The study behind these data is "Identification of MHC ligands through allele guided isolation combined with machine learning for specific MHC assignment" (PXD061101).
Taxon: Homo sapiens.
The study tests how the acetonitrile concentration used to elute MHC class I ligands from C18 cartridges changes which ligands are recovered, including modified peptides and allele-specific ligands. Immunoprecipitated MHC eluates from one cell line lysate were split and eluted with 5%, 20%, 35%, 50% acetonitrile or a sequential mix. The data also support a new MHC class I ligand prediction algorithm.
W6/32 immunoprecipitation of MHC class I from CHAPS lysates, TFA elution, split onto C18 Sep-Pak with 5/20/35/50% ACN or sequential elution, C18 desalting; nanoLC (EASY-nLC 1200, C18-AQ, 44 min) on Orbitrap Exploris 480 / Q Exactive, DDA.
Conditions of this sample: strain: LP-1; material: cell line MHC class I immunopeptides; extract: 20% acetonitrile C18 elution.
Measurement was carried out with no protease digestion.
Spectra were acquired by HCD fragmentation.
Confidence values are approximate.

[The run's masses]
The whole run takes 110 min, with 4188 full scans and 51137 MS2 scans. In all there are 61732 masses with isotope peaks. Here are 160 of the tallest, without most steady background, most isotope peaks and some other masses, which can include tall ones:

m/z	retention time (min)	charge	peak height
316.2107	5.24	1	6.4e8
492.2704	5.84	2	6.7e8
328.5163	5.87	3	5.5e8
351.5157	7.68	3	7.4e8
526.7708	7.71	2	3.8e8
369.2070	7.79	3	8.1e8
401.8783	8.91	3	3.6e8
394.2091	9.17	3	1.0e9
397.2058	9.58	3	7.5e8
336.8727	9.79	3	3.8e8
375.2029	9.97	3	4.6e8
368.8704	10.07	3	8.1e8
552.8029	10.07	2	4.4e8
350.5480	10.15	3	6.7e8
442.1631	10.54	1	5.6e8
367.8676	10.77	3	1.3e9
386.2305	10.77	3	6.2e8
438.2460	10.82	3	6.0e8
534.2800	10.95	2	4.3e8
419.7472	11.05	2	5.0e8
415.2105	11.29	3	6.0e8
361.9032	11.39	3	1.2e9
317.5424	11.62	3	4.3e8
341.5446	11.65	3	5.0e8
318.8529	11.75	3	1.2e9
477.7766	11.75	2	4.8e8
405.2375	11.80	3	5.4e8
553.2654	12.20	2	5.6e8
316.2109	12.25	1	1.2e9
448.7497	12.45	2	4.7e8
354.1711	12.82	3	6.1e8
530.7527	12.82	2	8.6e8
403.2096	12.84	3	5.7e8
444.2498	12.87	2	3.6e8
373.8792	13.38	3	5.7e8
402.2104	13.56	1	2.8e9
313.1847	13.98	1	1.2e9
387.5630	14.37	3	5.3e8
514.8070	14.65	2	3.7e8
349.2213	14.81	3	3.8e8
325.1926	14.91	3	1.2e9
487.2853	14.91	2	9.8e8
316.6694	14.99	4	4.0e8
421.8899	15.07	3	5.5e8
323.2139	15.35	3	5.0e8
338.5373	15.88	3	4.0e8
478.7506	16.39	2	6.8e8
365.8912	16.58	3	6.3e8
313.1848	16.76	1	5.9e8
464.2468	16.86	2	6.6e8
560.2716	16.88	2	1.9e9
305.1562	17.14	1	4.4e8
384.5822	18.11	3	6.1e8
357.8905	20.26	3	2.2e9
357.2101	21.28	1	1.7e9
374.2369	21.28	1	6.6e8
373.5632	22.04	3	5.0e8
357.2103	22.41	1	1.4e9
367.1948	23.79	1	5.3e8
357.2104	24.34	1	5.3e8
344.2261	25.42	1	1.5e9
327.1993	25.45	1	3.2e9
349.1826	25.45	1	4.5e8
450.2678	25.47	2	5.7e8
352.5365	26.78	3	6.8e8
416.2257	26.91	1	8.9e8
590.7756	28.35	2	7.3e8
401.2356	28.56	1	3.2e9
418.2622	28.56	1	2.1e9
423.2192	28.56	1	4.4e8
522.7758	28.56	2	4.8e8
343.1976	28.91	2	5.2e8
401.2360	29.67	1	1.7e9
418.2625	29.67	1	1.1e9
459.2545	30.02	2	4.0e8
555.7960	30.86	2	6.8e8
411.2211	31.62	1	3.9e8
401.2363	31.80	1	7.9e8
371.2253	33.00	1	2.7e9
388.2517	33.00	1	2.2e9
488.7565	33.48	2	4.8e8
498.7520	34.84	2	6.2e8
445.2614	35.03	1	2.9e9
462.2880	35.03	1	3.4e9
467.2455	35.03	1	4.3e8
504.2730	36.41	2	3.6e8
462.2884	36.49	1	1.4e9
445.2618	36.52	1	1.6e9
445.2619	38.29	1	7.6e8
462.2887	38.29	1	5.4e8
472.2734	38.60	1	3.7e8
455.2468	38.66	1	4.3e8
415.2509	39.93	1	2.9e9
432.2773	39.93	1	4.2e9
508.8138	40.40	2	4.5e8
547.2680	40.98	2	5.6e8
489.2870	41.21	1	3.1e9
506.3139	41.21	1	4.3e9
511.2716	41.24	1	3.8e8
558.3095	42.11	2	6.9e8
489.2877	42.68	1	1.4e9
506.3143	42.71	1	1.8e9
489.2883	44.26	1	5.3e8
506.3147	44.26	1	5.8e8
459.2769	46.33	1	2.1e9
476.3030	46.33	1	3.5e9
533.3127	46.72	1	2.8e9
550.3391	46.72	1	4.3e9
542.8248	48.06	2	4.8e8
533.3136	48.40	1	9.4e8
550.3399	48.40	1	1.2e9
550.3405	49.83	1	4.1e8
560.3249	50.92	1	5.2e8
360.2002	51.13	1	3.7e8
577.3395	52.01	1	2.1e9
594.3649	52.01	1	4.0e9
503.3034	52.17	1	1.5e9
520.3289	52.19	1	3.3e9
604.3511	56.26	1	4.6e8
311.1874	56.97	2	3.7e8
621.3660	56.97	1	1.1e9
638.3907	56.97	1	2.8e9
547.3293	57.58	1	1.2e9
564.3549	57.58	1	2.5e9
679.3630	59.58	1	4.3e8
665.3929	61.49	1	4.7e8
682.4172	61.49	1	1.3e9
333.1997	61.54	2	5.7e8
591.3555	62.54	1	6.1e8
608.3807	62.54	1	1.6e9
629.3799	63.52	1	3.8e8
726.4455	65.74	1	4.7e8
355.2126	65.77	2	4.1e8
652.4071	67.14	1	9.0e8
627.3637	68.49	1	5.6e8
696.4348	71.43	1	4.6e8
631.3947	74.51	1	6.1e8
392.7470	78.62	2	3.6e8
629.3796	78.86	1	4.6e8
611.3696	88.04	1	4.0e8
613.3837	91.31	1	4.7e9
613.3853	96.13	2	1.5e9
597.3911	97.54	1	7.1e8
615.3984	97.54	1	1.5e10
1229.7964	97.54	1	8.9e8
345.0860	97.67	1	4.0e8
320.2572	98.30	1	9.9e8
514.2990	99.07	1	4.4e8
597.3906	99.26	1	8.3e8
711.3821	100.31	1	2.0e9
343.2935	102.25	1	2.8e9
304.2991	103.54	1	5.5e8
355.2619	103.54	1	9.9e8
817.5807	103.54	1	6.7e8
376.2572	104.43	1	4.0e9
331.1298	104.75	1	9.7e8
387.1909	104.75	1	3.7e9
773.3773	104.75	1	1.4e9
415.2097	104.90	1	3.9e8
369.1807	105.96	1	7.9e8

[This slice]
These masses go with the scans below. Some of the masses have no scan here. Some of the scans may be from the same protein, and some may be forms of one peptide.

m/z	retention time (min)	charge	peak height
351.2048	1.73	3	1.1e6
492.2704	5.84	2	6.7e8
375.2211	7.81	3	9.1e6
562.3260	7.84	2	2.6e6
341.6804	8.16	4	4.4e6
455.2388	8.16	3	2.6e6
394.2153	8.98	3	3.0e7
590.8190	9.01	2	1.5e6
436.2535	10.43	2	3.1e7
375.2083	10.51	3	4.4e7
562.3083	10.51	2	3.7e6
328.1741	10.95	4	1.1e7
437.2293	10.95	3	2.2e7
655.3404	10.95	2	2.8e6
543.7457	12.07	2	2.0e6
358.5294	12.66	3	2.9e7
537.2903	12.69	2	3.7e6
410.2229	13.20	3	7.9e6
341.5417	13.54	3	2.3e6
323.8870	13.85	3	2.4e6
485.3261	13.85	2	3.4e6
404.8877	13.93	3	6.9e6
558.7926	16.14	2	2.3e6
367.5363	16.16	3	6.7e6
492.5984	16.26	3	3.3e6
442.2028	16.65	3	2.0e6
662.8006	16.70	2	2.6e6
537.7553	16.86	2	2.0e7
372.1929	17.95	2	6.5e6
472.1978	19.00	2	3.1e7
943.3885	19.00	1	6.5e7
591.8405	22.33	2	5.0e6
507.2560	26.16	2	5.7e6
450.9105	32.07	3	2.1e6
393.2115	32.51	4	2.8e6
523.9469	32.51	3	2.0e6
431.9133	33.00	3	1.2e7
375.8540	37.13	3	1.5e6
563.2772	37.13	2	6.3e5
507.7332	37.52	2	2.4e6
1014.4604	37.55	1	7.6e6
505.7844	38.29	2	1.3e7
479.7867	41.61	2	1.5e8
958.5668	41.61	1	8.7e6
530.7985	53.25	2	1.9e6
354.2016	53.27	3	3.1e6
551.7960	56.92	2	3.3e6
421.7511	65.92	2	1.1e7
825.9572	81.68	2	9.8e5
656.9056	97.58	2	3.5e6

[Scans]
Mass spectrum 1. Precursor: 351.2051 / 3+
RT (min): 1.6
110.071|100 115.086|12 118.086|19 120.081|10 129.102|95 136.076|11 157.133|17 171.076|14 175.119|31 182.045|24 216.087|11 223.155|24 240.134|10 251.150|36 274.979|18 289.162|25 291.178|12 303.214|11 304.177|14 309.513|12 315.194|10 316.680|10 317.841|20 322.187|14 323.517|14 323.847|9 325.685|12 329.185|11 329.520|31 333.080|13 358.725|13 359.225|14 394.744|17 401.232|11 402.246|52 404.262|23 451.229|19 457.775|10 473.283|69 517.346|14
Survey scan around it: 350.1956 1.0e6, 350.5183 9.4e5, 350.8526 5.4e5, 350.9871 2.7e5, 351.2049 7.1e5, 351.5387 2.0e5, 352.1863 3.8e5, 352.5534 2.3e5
Hits:
1) HLAEKALNR | firm
Explained peaks: 175.119 is y1; 289.162 is y2; 402.246 is y3; 473.283 is y4; 401.232 is y7 2+; 457.775 is y8 2+; 251.150 is b2; 322.187 is b3; 451.229 is b4; 325.685 is b6 2+; 304.177 is b3-H2O; 316.680 is b6-H2O 2+; 223.155 is a2; 110.071 is imm H

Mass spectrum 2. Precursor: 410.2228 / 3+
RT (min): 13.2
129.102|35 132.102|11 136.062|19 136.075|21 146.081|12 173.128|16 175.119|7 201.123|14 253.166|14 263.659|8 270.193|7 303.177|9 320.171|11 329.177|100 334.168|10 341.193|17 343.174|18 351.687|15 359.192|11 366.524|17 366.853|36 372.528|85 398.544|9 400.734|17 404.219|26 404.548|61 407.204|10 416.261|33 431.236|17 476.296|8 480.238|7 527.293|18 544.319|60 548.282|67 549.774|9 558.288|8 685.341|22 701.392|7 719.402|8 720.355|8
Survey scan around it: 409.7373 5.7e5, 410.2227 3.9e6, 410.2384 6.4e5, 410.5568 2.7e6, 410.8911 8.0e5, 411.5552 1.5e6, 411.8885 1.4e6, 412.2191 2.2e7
Hits:
1) LRYDHQQRL | firm
Explained peaks: 132.102 is y1; 416.261 is y3; 544.319 is y4; 341.193 is y5 2+; 480.238 is y7 2+; 558.288 is y8 2+; 372.528 is y8 3+; 270.193 is b2; 548.282 is b4; 685.341 is b5; 343.174 is b5 2+; 407.204 is b6 2+; 527.293 is y4-NH3; 549.774 is y8-NH3 2+; 253.166 is b2-NH3; 334.168 is b5-H2O 2+; 404.219 is parent-H2O 3+; 404.548 is parent-NH3 3+; 320.171 is int RY; 136.075 is imm Y

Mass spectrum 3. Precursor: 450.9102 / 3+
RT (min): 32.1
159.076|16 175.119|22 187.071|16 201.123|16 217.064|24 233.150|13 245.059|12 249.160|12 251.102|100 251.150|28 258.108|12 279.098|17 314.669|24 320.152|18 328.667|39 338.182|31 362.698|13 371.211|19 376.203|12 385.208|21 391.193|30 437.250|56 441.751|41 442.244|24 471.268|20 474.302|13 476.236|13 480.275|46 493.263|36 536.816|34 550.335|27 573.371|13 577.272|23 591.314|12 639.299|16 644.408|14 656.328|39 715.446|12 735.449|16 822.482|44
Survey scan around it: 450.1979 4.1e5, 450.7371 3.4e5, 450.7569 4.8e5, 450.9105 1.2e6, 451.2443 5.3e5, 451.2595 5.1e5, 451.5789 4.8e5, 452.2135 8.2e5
Hits:
1) DYLHSGKIVYR | firm
Explained peaks: 175.119 is y1; 338.182 is y2; 437.250 is y3; 550.335 is y4; 735.449 is y6; 822.482 is y7; 480.275 is y8 2+; 536.816 is y9 2+; 279.098 is b2; 471.268 is y8-H2O 2+; 251.102 is a2; 251.150 is int LH

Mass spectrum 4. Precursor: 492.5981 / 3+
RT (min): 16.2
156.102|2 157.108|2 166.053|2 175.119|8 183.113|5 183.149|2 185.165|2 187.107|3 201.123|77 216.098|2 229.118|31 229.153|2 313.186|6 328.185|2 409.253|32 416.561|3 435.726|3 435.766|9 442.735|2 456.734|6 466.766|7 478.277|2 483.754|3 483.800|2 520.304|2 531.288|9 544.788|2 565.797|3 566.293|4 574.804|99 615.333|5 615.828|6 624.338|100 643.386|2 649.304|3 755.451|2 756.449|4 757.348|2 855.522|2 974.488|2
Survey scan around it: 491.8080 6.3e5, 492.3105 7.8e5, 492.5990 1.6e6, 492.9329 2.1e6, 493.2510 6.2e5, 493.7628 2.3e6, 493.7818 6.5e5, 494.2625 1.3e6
Hits:
1) DLVSEDTRKGTVR | firm
Explained peaks: 175.119 is y1; 409.253 is y7 2+; 466.766 is y8 2+; 531.288 is y9 2+; 574.804 is y10 2+; 624.338 is y11 2+; 416.561 is y11 3+; 229.118 is b2; 328.185 is b3; 157.108 is y1-H2O; 565.797 is y10-H2O 2+; 566.293 is y10-NH3 2+; 615.333 is y11-H2O 2+; 615.828 is y11-NH3 2+; 201.123 is a2; 187.107 is int VS

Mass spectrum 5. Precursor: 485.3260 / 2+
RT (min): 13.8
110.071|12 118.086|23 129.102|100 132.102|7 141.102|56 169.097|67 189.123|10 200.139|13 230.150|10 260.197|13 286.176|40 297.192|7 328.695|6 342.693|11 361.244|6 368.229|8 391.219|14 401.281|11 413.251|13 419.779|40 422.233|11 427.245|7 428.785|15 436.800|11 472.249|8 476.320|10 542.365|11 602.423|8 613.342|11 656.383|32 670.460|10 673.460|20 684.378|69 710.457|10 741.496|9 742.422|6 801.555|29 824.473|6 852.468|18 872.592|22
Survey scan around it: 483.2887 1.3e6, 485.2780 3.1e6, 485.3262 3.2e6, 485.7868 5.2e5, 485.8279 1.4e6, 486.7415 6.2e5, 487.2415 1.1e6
Hits:
1) PAKAKLTKL | firm
Explained peaks: 132.102 is y1; 260.197 is y2; 361.244 is y3; 602.423 is y5; 673.460 is y6; 801.555 is y7; 401.281 is y7 2+; 872.592 is y8; 436.800 is y8 2+; 169.097 is b2; 297.192 is b3; 368.229 is b4; 710.457 is b7; 419.779 is b8 2+; 141.102 is a2; 476.320 is parent-H2O 2+; 200.139 is int AK; 230.150 is int TK

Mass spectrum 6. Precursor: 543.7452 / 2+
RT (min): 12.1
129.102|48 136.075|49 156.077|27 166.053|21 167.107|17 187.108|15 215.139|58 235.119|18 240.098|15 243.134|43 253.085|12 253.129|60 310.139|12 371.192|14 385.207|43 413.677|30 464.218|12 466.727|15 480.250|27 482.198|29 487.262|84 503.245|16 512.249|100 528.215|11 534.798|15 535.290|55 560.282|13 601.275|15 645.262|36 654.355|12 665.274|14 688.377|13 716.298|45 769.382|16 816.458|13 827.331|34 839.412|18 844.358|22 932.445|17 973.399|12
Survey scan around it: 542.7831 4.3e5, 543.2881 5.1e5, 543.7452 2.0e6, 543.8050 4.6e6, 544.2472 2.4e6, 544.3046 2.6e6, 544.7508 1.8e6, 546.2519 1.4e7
Hits:
1) IEQAYDNPH | firm
Explained peaks: 156.077 is y1; 253.129 is y2; 482.198 is y4; 645.262 is y5; 716.298 is y6; 844.358 is y7; 973.399 is y8; 243.134 is b2; 371.192 is b3; 235.119 is y2-H2O; 827.331 is y7-NH3; 413.677 is y7-H2O 2+; 215.139 is a2; 136.075 is imm Y

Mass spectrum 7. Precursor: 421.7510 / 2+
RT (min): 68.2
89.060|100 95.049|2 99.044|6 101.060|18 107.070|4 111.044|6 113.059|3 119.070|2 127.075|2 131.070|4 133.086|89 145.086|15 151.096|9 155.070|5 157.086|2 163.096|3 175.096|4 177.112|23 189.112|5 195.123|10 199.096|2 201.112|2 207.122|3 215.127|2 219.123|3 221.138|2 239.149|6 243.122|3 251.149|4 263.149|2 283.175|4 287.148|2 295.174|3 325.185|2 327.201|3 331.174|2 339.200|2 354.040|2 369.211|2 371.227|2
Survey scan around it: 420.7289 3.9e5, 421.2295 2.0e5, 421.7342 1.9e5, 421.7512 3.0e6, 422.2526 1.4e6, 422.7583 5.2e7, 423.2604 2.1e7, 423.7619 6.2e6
Hits: none found

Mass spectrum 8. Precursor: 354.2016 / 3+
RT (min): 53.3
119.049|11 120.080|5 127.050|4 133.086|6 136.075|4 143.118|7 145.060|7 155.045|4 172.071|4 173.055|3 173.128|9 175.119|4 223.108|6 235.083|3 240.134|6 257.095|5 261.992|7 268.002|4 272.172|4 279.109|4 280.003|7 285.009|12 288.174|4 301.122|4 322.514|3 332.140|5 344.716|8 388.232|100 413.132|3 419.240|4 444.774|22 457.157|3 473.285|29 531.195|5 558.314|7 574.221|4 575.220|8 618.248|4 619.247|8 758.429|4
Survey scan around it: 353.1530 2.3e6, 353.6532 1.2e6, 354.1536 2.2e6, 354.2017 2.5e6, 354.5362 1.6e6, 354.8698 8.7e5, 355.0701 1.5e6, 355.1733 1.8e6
Hits:
1) DGISIRFPR | firm
Explained peaks: 175.119 is y1; 272.172 is y2; 419.240 is y3; 288.174 is y4 2+; 344.716 is y5 2+; 388.232 is y6 2+; 444.774 is y7 2+; 473.285 is y8 2+; 173.055 is b2; 558.314 is y4-NH3; 758.429 is y6-NH3; 155.045 is b2-H2O; 145.060 is a2; 120.080 is imm F

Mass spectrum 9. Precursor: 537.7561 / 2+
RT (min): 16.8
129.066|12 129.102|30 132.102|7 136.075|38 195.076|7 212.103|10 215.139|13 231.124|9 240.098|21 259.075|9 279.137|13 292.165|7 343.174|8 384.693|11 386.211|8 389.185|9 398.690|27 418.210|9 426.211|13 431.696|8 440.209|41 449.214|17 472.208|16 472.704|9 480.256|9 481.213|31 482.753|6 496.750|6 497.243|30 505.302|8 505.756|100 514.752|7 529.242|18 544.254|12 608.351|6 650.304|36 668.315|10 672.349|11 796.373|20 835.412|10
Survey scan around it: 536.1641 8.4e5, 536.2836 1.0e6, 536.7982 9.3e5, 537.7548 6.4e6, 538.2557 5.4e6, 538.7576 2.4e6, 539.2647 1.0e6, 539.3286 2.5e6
Hits:
1) (-17.03)-QQYKHQM(+15.99)L | firm
Explained peaks: 132.102 is y1; 279.137 is y2; 544.254 is y4; 672.349 is y5; 835.412 is y6; 418.210 is y6 2+; 240.098 is b2; 668.315 is b5; 796.373 is b6; 398.690 is b6 2+; 472.208 is b7 2+; 215.139 is y2-CH4SO; 389.185 is y3-H2O; 480.256 is y4-CH4SO; 608.351 is y5-CH4SO; 386.211 is y6-CH4SO 2+; 650.304 is b5-H2O; 212.103 is a2; 505.756 is parent-CH4SO 2+; 529.242 is parent-NH3 2+; 136.075 is imm Y

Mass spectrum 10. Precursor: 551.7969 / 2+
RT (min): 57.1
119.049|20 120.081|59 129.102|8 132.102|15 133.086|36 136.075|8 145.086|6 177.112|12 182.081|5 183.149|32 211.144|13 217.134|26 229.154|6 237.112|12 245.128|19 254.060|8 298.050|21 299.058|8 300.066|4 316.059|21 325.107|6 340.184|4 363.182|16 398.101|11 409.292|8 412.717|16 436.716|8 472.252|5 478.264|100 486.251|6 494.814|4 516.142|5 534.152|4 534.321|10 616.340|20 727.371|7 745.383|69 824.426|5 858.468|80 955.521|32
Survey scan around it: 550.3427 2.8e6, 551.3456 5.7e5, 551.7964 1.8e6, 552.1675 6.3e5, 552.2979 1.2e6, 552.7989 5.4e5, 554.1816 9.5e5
Hits:
1) FPIENRDVL | firm
Explained peaks: 132.102 is y1; 616.340 is y5; 745.383 is y6; 858.468 is y7; 955.521 is y8; 478.264 is y8 2+; 245.128 is b2; 436.716 is b7 2+; 486.251 is b8 2+; 727.371 is y6-H2O; 217.134 is a2; 183.149 is int PI-CO; 211.144 is int PI; 340.184 is int PIE; 120.081 is imm F

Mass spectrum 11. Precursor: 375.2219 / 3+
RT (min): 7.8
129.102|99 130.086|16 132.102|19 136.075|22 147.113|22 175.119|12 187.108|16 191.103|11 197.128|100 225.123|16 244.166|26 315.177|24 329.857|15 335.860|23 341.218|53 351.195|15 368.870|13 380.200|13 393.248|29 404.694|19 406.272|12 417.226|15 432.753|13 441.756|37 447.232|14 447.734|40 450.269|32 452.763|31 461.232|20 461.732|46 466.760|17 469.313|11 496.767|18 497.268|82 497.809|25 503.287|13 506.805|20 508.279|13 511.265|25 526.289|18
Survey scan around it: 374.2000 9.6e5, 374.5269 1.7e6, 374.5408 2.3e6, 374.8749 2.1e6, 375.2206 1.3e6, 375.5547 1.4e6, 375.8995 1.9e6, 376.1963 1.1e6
Hits:
1) (-17.03)-QLNSTKKPPK | firm
Explained peaks: 147.113 is y1; 244.166 is y2; 341.218 is y3; 469.313 is y4; 393.248 is y7 2+; 450.269 is y8 2+; 225.123 is b2; 129.102 is y1-H2O; 130.086 is y1-NH3; 441.756 is y8-NH3 2+; 497.809 is y9-H2O 2+; 197.128 is a2

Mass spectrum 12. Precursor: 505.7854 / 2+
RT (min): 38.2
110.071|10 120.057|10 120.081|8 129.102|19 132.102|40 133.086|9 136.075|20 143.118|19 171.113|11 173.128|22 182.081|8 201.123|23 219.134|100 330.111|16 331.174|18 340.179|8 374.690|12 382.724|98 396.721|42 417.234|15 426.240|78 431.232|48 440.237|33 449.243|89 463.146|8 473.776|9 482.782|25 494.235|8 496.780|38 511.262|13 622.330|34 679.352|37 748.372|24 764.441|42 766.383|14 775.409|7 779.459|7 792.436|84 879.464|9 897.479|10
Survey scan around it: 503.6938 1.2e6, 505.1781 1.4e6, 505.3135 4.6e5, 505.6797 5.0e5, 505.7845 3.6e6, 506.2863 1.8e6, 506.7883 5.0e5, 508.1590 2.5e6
Hits:
1) (-17.03)-QPREKGLSL | firm
Explained peaks: 132.102 is y1; 219.134 is y2; 494.235 is b4; 622.330 is b5; 679.352 is b6; 340.179 is b6 2+; 792.436 is b7; 396.721 is b7 2+; 879.464 is b8; 440.237 is b8 2+; 201.123 is y2-H2O; 331.174 is b6-H2O 2+; 775.409 is b7-NH3; 431.232 is b8-H2O 2+; 764.441 is a7; 496.780 is parent-H2O 2+; 143.118 is int GL-CO; 171.113 is int GL

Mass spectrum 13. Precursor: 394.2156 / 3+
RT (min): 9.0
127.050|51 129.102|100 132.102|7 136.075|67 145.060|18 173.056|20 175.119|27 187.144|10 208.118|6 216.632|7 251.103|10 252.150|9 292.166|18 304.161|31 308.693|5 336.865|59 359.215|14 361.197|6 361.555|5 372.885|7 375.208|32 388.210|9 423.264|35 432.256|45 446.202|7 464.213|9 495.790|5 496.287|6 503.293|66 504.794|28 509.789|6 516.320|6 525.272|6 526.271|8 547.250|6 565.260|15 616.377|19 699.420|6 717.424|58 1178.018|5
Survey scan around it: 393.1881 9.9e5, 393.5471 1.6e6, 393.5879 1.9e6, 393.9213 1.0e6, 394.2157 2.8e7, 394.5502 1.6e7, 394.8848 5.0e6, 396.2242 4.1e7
Hits:
1) GDYKTIAKER | firm
Explained peaks: 175.119 is y1; 304.161 is y2; 432.256 is y3; 216.632 is y3 2+; 503.293 is y4; 252.150 is y4 2+; 616.377 is y5; 308.693 is y5 2+; 717.424 is y6; 359.215 is y6 2+; 423.264 is y7 2+; 504.794 is y8 2+; 336.865 is y8 3+; 375.208 is y9 3+; 173.056 is b2; 464.213 is b4; 565.260 is b5; 208.118 is y3-NH3 2+; 699.420 is y6-H2O; 495.790 is y8-H2O 2+; 496.287 is y8-NH3 2+; 446.202 is b4-H2O; 547.250 is b5-H2O; 145.060 is a2; 388.210 is parent-H2O 3+; 292.166 is int YK; 136.075 is imm Y

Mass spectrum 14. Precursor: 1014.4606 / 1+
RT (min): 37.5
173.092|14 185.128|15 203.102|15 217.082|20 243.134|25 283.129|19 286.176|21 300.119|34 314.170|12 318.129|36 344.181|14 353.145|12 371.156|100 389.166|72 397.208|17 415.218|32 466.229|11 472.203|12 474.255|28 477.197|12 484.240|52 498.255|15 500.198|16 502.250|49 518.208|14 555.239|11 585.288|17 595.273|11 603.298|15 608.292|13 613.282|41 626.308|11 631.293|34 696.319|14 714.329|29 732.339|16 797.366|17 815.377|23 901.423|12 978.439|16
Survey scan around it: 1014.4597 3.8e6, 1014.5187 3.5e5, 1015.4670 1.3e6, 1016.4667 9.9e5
Hits:
1) SETALETTY | firm
Explained peaks: 283.129 is y2; 626.308 is y5; 217.082 is b2; 318.129 is b3; 389.166 is b4; 502.250 is b5; 631.293 is b6; 732.339 is b7; 608.292 is y5-H2O; 371.156 is b4-H2O; 484.240 is b5-H2O; 613.282 is b6-H2O; 714.329 is b7-H2O; 815.377 is b8-H2O; 474.255 is a5; 603.298 is a6; 173.092 is int TA; 185.128 is int AL; 203.102 is int TT; 243.134 is int LE; 286.176 is int TAL; 314.170 is int ALE; 344.181 is int LET; 415.218 is int ETAL

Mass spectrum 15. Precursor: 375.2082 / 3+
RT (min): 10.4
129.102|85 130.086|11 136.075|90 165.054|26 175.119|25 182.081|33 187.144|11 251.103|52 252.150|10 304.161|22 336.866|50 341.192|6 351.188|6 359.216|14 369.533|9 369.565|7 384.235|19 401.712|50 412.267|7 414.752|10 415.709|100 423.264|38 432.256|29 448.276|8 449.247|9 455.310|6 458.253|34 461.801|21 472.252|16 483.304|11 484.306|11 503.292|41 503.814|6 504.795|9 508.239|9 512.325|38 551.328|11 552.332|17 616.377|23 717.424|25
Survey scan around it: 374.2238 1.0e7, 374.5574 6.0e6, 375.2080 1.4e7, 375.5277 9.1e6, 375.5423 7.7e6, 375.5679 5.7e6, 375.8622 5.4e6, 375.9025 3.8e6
Relative to scan 13, the neutral mass is about 57.02 Da lighter. Recurring here: that scan's y4, y4 2+, y5, y6, y6 2+, y7 2+, y8 2+ and y8 3+. Shifted by that mass: scan 13's b5 to 508.239 (b4 here).
Hits:
1) DYKTIAKER | firm
Explained peaks: 175.119 is y1; 304.161 is y2; 432.256 is y3; 503.292 is y4; 252.150 is y4 2+; 616.377 is y5; 717.424 is y6; 359.216 is y6 2+; 423.264 is y7 2+; 504.795 is y8 2+; 336.866 is y8 3+; 508.239 is b4; 414.752 is y7-NH3 2+; 251.103 is a2; 369.533 is parent-NH3 3+; 136.075 is imm Y

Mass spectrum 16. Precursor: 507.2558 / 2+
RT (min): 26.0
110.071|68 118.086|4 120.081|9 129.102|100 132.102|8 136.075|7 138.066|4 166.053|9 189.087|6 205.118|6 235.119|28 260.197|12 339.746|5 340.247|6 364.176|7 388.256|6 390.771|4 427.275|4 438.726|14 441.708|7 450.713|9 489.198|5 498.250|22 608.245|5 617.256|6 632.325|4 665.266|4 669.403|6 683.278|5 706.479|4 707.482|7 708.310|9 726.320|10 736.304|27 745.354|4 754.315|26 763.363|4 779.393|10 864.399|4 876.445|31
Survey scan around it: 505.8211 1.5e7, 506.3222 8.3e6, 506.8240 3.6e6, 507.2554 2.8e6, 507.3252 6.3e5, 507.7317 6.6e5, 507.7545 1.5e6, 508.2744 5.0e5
Hits:
1) HPFEDGAKL | firm
Explained peaks: 132.102 is y1; 260.197 is y2; 388.256 is y4; 632.325 is y6; 779.393 is y7; 876.445 is y8; 438.726 is y8 2+; 235.119 is b2; 683.278 is b6; 754.315 is b7; 441.708 is b8 2+; 364.176 is b3-H2O; 608.245 is b5-H2O; 665.266 is b6-H2O; 736.304 is b7-H2O; 864.399 is b8-H2O; 726.320 is a7; 498.250 is parent-H2O 2+; 489.198 is int PFED; 617.256 is int PFEDGA; 110.071 is imm H; 120.081 is imm F

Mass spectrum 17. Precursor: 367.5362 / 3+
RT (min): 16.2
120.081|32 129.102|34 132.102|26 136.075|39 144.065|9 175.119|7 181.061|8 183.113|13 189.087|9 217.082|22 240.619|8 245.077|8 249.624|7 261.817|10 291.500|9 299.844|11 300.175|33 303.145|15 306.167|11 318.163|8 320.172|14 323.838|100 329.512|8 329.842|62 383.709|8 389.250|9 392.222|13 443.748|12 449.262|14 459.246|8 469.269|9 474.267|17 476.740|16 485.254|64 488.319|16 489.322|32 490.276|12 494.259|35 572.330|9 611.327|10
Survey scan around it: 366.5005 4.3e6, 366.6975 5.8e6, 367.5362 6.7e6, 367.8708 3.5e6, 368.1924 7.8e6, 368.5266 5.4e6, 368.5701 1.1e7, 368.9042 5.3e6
Hits:
1) YRLGHRADL | firm
Explained peaks: 132.102 is y1; 318.163 is y3; 474.267 is y4; 611.327 is y5; 306.167 is y5 2+; 469.269 is y8 2+; 320.172 is b2; 490.276 is b4; 392.222 is b6 2+; 485.254 is b8 2+; 303.145 is b2-NH3; 383.709 is b6-NH3 2+; 476.740 is b8-NH3 2+; 136.075 is imm Y

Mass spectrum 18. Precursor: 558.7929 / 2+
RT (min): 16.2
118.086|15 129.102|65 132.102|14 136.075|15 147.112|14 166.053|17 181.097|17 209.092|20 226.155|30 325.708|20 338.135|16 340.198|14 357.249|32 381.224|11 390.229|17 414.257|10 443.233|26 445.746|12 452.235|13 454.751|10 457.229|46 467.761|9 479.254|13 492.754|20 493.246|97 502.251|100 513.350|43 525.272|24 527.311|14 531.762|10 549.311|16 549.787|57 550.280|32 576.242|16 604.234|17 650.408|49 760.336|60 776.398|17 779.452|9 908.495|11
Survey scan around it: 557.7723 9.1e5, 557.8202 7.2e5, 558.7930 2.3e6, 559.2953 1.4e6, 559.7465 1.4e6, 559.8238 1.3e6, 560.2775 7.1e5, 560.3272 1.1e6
Hits:
1) (-17.03)-QPEEHRPKI | firm
Explained peaks: 132.102 is y1; 357.249 is y3; 513.350 is y4; 650.408 is y5; 325.708 is y5 2+; 779.452 is y6; 390.229 is y6 2+; 908.495 is y7; 454.751 is y7 2+; 209.092 is b2; 338.135 is b3; 604.234 is b5; 760.336 is b6; 493.246 is b8 2+; 381.224 is y6-H2O 2+; 445.746 is y7-H2O 2+; 181.097 is a2; 576.242 is a5; 549.787 is parent-H2O 2+; 550.280 is parent-NH3 2+; 226.155 is int PK

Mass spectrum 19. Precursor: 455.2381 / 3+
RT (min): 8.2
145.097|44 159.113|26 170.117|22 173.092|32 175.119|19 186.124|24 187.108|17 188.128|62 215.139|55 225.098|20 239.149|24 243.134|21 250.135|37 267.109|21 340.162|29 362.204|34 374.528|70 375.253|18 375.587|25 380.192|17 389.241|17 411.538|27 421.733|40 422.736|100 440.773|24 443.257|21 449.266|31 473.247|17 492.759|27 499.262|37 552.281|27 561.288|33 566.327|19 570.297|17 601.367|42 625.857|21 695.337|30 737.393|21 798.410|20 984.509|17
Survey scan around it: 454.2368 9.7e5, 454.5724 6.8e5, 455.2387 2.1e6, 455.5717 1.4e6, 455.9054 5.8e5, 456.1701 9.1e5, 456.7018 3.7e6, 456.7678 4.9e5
Hits:
1) IEHSVEVAHGKAS | firm
Explained peaks: 362.204 is y4; 499.262 is y5; 250.135 is y5 2+; 570.297 is y6; 798.410 is y8; 984.509 is y10; 492.759 is y10 2+; 561.288 is y11 2+; 374.528 is y11 3+; 243.134 is b2; 380.192 is b3; 695.337 is b6; 173.092 is y4-NH3 2+; 215.139 is a2

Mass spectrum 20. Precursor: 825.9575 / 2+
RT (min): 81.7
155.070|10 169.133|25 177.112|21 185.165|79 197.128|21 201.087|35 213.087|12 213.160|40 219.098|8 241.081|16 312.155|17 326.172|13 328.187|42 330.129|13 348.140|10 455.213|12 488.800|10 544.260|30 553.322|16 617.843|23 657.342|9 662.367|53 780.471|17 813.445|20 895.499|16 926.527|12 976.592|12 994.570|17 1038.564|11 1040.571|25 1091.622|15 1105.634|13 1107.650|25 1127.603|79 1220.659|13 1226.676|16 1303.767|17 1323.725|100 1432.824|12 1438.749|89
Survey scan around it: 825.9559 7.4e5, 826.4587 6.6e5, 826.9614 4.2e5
Hits:
1) IVDPVSNLRLPVEEA | firm
Explained peaks: 219.098 is y2; 348.140 is y3; 544.260 is y5; 657.342 is y6; 813.445 is y7; 926.527 is y8; 1040.571 is y9; 1127.603 is y10; 1226.676 is y11; 1323.725 is y12; 662.367 is y12 2+; 1438.749 is y13; 213.160 is b2; 328.187 is b3; 994.570 is b9; 1107.650 is b10; 1303.767 is b12; 1432.824 is b13; 201.087 is y2-H2O; 330.129 is y3-H2O; 185.165 is a2; 169.133 is int PV-CO; 197.128 is int PV; 213.087 is int DP; 312.155 is int VDP; 326.172 is int PVE; 455.213 is int PVEE

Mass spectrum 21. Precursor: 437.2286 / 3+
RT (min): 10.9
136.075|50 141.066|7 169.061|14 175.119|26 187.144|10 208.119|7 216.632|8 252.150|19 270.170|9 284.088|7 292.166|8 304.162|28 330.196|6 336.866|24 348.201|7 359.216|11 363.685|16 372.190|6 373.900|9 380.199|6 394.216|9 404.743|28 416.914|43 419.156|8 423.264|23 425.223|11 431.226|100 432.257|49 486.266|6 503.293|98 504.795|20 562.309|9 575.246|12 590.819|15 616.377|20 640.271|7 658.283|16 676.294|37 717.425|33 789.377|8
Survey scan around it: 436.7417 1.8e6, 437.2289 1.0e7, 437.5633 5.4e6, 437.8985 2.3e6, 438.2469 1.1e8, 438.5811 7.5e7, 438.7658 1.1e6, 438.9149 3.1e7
Compared with scan 13, the neutral mass is about 129.04 Da heavier. Shared peaks include that scan's y4, y4 2+, y5, y6, y6 2+, y7 2+, y8 2+ and y8 3+.
Hits:
1) EGDYKTIAKER | firm
Explained peaks: 175.119 is y1; 304.162 is y2; 432.257 is y3; 216.632 is y3 2+; 503.293 is y4; 252.150 is y4 2+; 616.377 is y5; 717.425 is y6; 359.216 is y6 2+; 423.264 is y7 2+; 504.795 is y8 2+; 336.866 is y8 3+; 562.309 is y9 2+; 590.819 is y10 2+; 394.216 is y10 3+; 208.119 is y3-NH3 2+; 486.266 is y4-NH3; 169.061 is b2-H2O; 284.088 is b3-H2O; 575.246 is b5-H2O; 676.294 is b6-H2O; 789.377 is b7-H2O; 431.226 is parent-H2O 3+; 292.166 is int YK; 136.075 is imm Y

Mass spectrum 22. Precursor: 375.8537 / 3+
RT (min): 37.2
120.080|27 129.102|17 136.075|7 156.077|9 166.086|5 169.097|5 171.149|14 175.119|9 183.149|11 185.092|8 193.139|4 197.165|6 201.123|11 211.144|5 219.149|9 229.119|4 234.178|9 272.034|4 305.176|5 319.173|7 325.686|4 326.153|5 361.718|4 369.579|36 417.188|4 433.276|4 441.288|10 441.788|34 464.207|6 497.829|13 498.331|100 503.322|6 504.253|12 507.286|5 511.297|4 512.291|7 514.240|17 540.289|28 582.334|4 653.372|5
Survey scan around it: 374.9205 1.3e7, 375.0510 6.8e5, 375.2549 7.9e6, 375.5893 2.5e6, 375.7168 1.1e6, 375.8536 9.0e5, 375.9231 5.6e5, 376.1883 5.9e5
Hits:
1) VVFEHPFNH | firm
Explained peaks: 156.077 is y1; 417.188 is y3; 514.240 is y4; 326.153 is y5 2+; 464.207 is y7 2+; 171.149 is a2; 120.080 is imm F

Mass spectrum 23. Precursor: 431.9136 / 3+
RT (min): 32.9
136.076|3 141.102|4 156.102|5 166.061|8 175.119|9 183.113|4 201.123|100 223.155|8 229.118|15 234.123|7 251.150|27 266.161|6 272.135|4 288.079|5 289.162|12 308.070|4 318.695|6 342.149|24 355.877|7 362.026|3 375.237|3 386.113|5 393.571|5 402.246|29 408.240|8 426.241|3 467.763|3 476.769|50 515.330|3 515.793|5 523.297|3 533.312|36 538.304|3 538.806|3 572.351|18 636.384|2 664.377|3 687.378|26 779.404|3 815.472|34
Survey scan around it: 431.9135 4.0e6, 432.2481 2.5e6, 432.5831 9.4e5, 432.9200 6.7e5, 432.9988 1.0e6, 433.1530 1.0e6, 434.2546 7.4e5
Hits:
1) DILHKDGIINR | firm
Explained peaks: 175.119 is y1; 289.162 is y2; 402.246 is y3; 515.330 is y4; 572.351 is y5; 687.378 is y6; 815.472 is y7; 408.240 is y7 2+; 476.769 is y8 2+; 533.312 is y9 2+; 355.877 is y9 3+; 393.571 is y10 3+; 229.118 is b2; 779.404 is b7; 272.135 is y2-NH3; 467.763 is y8-H2O 2+; 201.123 is a2; 426.241 is parent-NH3 3+; 223.155 is int LH-CO; 251.150 is int LH; 266.161 is int HK

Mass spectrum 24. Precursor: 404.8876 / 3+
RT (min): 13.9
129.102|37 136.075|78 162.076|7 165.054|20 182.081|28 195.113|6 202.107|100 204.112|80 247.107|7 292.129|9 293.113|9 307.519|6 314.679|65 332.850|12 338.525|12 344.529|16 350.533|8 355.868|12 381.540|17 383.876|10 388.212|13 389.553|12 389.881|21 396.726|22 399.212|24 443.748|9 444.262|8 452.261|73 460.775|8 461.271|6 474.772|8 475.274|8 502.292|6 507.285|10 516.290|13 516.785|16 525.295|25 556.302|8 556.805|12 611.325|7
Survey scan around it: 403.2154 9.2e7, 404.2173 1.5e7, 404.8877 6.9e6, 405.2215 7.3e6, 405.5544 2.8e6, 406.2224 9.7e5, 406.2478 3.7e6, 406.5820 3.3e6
Hits:
1) RVRTDFKQY | firm
Explained peaks: 182.081 is y1; 314.679 is b5 2+; 388.212 is b6 2+; 452.261 is b7 2+; 516.290 is b8 2+; 292.129 is y2-H2O; 293.113 is y2-NH3; 611.325 is b5-NH3; 443.748 is b7-NH3 2+; 507.285 is b8-H2O 2+; 399.212 is parent-NH3 3+; 136.075 is imm Y

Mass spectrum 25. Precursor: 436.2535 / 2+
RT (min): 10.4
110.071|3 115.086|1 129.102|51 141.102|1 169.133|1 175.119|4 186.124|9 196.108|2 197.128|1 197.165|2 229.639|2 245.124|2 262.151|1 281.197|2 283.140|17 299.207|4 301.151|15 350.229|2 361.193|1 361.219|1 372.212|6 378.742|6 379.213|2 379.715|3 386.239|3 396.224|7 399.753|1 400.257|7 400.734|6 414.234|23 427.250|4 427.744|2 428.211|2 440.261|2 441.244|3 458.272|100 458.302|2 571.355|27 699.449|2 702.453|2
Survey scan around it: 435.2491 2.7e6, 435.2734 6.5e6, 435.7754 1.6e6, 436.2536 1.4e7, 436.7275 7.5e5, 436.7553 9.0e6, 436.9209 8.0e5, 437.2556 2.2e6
Hits:
1) DGKIPVSR | firm
Explained peaks: 175.119 is y1; 262.151 is y2; 361.219 is y3; 458.272 is y4; 229.639 is y4 2+; 571.355 is y5; 699.449 is y6; 350.229 is y6 2+; 378.742 is y7 2+; 301.151 is b3; 414.234 is b4; 245.124 is y2-NH3; 440.261 is y4-H2O; 441.244 is y4-NH3; 283.140 is b3-H2O; 396.224 is b4-H2O; 386.239 is a4; 427.250 is parent-H2O 2+; 427.744 is parent-NH3 2+; 169.133 is int PV-CO; 186.124 is int GK; 197.128 is int PV; 299.207 is int GKI

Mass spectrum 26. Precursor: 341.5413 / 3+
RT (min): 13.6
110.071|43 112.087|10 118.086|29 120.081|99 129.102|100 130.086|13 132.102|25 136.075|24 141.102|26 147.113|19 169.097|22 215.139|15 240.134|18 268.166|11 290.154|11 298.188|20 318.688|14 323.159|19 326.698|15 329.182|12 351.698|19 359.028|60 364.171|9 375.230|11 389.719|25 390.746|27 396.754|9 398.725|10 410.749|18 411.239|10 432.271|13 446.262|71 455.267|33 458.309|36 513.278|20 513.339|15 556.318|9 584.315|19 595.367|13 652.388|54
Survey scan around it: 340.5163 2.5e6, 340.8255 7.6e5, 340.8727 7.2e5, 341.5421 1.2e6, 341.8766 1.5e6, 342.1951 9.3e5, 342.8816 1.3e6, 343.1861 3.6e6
Hits:
1) IEKGHGIRL | firm
Explained peaks: 132.102 is y1; 458.309 is y4; 595.367 is y5; 298.188 is y5 2+; 652.388 is y6; 326.698 is y6 2+; 390.746 is y7 2+; 455.267 is y8 2+; 446.262 is b8 2+; 215.139 is a2; 110.071 is imm H; 112.087 is imm R-NH3

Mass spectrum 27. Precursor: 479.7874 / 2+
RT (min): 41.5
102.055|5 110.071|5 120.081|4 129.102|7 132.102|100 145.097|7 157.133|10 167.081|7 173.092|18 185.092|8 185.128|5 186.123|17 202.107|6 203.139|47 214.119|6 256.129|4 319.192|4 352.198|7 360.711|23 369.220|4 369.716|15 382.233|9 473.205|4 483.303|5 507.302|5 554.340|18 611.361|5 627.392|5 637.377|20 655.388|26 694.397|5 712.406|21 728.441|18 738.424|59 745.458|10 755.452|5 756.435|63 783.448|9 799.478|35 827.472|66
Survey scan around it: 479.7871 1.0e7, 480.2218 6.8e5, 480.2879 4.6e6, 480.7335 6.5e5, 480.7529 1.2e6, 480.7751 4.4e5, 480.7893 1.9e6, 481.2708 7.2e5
Hits:
1) NVRIATTAL | firm
Explained peaks: 132.102 is y1; 203.139 is y2; 745.458 is y7; 214.119 is b2; 483.303 is b4; 554.340 is b5; 655.388 is b6; 756.435 is b7; 827.472 is b8; 185.128 is y2-H2O; 637.377 is b6-H2O; 319.192 is b6-H2O 2+; 738.424 is b7-H2O; 369.716 is b7-H2O 2+; 186.123 is a2; 627.392 is a6; 728.441 is a7; 799.478 is a8; 145.097 is int AT-CO; 173.092 is int AT

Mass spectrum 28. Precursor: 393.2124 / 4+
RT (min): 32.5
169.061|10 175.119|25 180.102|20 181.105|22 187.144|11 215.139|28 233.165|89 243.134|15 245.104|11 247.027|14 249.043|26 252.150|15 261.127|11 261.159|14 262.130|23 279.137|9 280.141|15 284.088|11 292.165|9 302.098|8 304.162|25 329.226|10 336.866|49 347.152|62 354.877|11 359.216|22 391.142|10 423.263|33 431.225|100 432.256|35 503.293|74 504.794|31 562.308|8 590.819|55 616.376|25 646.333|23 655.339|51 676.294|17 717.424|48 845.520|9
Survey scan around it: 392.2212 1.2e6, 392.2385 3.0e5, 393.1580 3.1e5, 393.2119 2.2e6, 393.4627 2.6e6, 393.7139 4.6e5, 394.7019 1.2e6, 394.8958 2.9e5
Compared with scan 21, this peptide measures about 260.16 Da heavier. Shared peaks include that scan's y5, y6, y6 2+, y7 2+, y8 2+, y8 3+, y9 2+ and y10 2+.
Hits:
1) FIEGDYKTIAKER | firm
Explained peaks: 175.119 is y1; 304.162 is y2; 432.256 is y3; 503.293 is y4; 252.150 is y4 2+; 616.376 is y5; 717.424 is y6; 359.216 is y6 2+; 845.520 is y7; 423.263 is y7 2+; 504.794 is y8 2+; 336.866 is y8 3+; 562.308 is y9 2+; 590.819 is y10 2+; 655.339 is y11 2+; 261.159 is b2; 646.333 is y11-H2O 2+; 233.165 is a2; 187.144 is int TI-CO; 215.139 is int TI; 243.134 is int IE; 284.088 is int EGD-H2O; 292.165 is int YK; 302.098 is int EGD

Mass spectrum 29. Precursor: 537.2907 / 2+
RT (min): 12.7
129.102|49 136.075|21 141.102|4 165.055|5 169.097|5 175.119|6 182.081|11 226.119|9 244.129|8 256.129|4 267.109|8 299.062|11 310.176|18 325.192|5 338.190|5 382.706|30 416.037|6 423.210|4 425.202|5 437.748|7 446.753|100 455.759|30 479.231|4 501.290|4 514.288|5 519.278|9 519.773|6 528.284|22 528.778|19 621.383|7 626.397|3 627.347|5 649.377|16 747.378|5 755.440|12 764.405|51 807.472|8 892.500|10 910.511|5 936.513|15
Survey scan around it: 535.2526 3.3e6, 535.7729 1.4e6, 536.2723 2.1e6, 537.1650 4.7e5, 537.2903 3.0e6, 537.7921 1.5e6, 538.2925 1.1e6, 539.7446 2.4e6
Hits:
1) HERIIDKY | firm
Explained peaks: 182.081 is y1; 310.176 is y2; 425.202 is y3; 807.472 is y6; 936.513 is y7; 267.109 is b2; 423.210 is b3; 649.377 is b5; 325.192 is b5 2+; 764.405 is b6; 382.706 is b6 2+; 892.500 is b7; 446.753 is b7 2+; 747.378 is b6-NH3; 437.748 is b7-H2O 2+; 621.383 is a5; 528.284 is parent-H2O 2+; 528.778 is parent-NH3 2+; 244.129 is int DK; 136.075 is imm Y

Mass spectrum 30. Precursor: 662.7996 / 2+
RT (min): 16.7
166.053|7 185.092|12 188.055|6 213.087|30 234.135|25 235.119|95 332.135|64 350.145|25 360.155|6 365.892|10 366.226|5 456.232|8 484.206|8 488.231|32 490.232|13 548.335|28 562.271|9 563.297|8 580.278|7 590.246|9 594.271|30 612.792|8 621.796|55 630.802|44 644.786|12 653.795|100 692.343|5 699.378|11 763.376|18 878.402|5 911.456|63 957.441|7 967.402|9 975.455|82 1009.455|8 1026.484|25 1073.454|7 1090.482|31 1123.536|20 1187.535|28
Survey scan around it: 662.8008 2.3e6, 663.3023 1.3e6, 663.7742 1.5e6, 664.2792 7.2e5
Hits:
1) HPDPDAELQRM(+15.99) | firm
Explained peaks: 166.053 is y1; 563.297 is y4; 692.343 is y5; 763.376 is y6; 878.402 is y7; 975.455 is y8; 488.231 is y8 2+; 1090.482 is y9; 1187.535 is y10; 594.271 is y10 2+; 235.119 is b2; 350.145 is b3; 580.278 is b10 2+; 699.378 is y6-CH4SO; 911.456 is y8-CH4SO; 957.441 is y8-H2O; 456.232 is y8-CH4SO 2+; 1026.484 is y9-CH4SO; 1073.454 is y9-NH3; 1123.536 is y10-CH4SO; 562.271 is y10-CH4SO 2+; 332.135 is b3-H2O; 630.802 is parent-CH4SO 2+; 653.795 is parent-H2O 2+; 185.092 is int PD-CO; 213.087 is int PD

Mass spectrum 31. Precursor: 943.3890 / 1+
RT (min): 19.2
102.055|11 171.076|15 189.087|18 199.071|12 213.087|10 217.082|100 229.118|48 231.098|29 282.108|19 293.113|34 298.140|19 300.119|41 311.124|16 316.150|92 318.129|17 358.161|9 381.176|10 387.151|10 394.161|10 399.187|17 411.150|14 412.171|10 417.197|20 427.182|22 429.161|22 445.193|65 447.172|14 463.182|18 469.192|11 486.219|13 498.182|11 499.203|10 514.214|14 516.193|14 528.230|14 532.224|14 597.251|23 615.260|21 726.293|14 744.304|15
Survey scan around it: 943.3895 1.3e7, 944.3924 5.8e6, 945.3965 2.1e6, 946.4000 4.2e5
Hits:
1) SEVESTEY | firm
Explained peaks: 311.124 is y2; 412.171 is y3; 499.203 is y4; 217.082 is b2; 316.150 is b3; 445.193 is b4; 532.224 is b5; 293.113 is y2-H2O; 394.161 is y3-H2O; 427.182 is b4-H2O; 514.214 is b5-H2O; 615.260 is b6-H2O; 744.304 is b7-H2O; 189.087 is a2; 417.197 is a4; 213.087 is int TE-H2O; 229.118 is int EV; 231.098 is int TE; 300.119 is int EST-H2O; 318.129 is int EST; 358.161 is int EVE; 447.172 is int ESTE; 102.055 is imm E

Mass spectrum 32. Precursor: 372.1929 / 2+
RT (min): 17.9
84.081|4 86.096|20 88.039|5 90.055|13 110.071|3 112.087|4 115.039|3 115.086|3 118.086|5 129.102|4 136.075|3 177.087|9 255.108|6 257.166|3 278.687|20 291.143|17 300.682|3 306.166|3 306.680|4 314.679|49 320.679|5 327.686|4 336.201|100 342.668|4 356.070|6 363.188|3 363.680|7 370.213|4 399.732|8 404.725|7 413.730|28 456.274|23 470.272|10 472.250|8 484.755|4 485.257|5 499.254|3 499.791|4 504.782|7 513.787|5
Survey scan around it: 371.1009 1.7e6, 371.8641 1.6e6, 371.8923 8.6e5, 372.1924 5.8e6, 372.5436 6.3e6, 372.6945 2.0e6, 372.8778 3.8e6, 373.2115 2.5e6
Hits: unidentified

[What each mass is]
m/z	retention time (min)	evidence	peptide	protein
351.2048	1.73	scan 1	HLAEKALNR	YLPM1
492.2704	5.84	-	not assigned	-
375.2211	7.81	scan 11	(-17.03)-QLNSTKKPPK	BRD2
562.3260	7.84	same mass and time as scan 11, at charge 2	(-17.03)-QLNSTKKPPK	BRD2
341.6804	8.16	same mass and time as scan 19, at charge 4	IEHSVEVAHGKAS	LAPTM5
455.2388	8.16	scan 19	IEHSVEVAHGKAS	LAPTM5
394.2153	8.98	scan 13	GDYKTIAKER	SH3GLB1
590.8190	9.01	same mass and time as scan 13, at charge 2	GDYKTIAKER	SH3GLB1
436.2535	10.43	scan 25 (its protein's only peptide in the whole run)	DGKIPVSR	HLA-DMA (rests on one peptide)
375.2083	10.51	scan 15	DYKTIAKER	SH3GLB1
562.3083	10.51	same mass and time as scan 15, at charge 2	DYKTIAKER	SH3GLB1
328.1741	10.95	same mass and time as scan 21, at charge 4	EGDYKTIAKER	SH3GLB1
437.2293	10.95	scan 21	EGDYKTIAKER	SH3GLB1
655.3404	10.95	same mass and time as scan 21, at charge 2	EGDYKTIAKER	SH3GLB1
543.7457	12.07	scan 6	IEQAYDNPH	PRPF8
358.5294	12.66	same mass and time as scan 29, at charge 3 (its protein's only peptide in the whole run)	HERIIDKY	NOC3L (rests on one peptide)
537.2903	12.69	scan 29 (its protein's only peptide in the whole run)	HERIIDKY	NOC3L (rests on one peptide)
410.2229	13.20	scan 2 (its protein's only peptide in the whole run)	LRYDHQQRL	CSNK2A2 (rests on one peptide)
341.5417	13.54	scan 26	IEKGHGIRL	DSP
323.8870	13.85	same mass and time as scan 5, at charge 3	PAKAKLTKL	AFF1
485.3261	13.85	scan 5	PAKAKLTKL	AFF1
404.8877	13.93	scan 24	RVRTDFKQY	PRPF8
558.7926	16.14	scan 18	(-17.03)-QPEEHRPKI	RBM25
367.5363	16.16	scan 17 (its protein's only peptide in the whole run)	YRLGHRADL	TCF19 (rests on one peptide)
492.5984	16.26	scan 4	DLVSEDTRKGTVR	NPLOC4
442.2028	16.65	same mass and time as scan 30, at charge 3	HPDPDAELQRM(+15.99)	RBM25
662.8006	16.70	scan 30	HPDPDAELQRM(+15.99)	RBM25
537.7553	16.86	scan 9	(-17.03)-QQYKHQM(+15.99)L	YLPM1
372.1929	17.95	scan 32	not assigned	-
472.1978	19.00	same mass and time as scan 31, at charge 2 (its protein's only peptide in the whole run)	SEVESTEY	CAPRIN1 (rests on one peptide)
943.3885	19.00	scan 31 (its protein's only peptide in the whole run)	SEVESTEY	CAPRIN1 (rests on one peptide)
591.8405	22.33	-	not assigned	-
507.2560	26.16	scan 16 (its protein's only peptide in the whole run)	HPFEDGAKL	GAK (rests on one peptide)
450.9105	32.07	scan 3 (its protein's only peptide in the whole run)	DYLHSGKIVYR	AKT3 (rests on one peptide)
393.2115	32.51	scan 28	FIEGDYKTIAKER	SH3GLB1
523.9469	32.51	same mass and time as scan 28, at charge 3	FIEGDYKTIAKER	SH3GLB1
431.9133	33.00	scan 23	DILHKDGIINR	COASY
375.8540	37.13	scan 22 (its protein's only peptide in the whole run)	VVFEHPFNH	ABCA3 (rests on one peptide)
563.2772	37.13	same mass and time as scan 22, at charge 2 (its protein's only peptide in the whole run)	VVFEHPFNH	ABCA3 (rests on one peptide)
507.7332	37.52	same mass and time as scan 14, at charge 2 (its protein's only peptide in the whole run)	SETALETTY	PPP1R18 (rests on one peptide)
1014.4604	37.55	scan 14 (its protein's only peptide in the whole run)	SETALETTY	PPP1R18 (rests on one peptide)
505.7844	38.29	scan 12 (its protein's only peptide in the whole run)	(-17.03)-QPREKGLSL	CCNG2 (rests on one peptide)
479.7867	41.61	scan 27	NVRIATTAL	LAPTM5
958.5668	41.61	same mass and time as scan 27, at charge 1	NVRIATTAL	LAPTM5
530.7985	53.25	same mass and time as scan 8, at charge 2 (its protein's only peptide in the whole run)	DGISIRFPR	LIG3 (rests on one peptide)
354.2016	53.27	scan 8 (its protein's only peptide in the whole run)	DGISIRFPR	LIG3 (rests on one peptide)
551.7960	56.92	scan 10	FPIENRDVL	NPLOC4
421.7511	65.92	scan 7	not assigned	-
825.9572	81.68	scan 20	IVDPVSNLRLPVEEA	DSP
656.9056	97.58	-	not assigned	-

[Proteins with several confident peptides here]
- Scans 1 and 9: 2 peptides of YLP motif-containing protein 1 (YLPM1, P49750). These scans cover residues 121-128 and 2134-2142 of its 2146 residues.
- Scans 4 and 10: 2 peptides of Nuclear protein localization protein 4 homolog (NPLOC4, Q8TAT6). These scans cover residues 314-326 and 471-479 of its 608 residues.
- Scans 6 and 24: 2 peptides of Pre-mRNA-processing-splicing factor 8 (PRPF8, Q6P2Q9). These scans cover residues 867-875 and 1437-1445 of its 2335 residues.
- Scans 13, 15, 21 and 28: 4 peptides of Endophilin-B1 (SH3GLB1, Q9Y371). These scans cover residues 150-162 of its 365 residues.
- Scans 18 and 30: 2 peptides of RNA-binding protein 25 (RBM25, P49756). These scans cover residues 555-565 and 658-666 of its 843 residues.
- Scans 19 and 27: 2 peptides of Lysosomal-associated transmembrane protein 5 (LAPTM5, Q13571). These scans cover residues 16-24 and 37-49 of its 262 residues.
- Scans 20 and 26: 2 peptides of Desmoplakin (DSP, P15924). These scans cover residues 2301-2315 and 2359-2367 of its 2871 residues.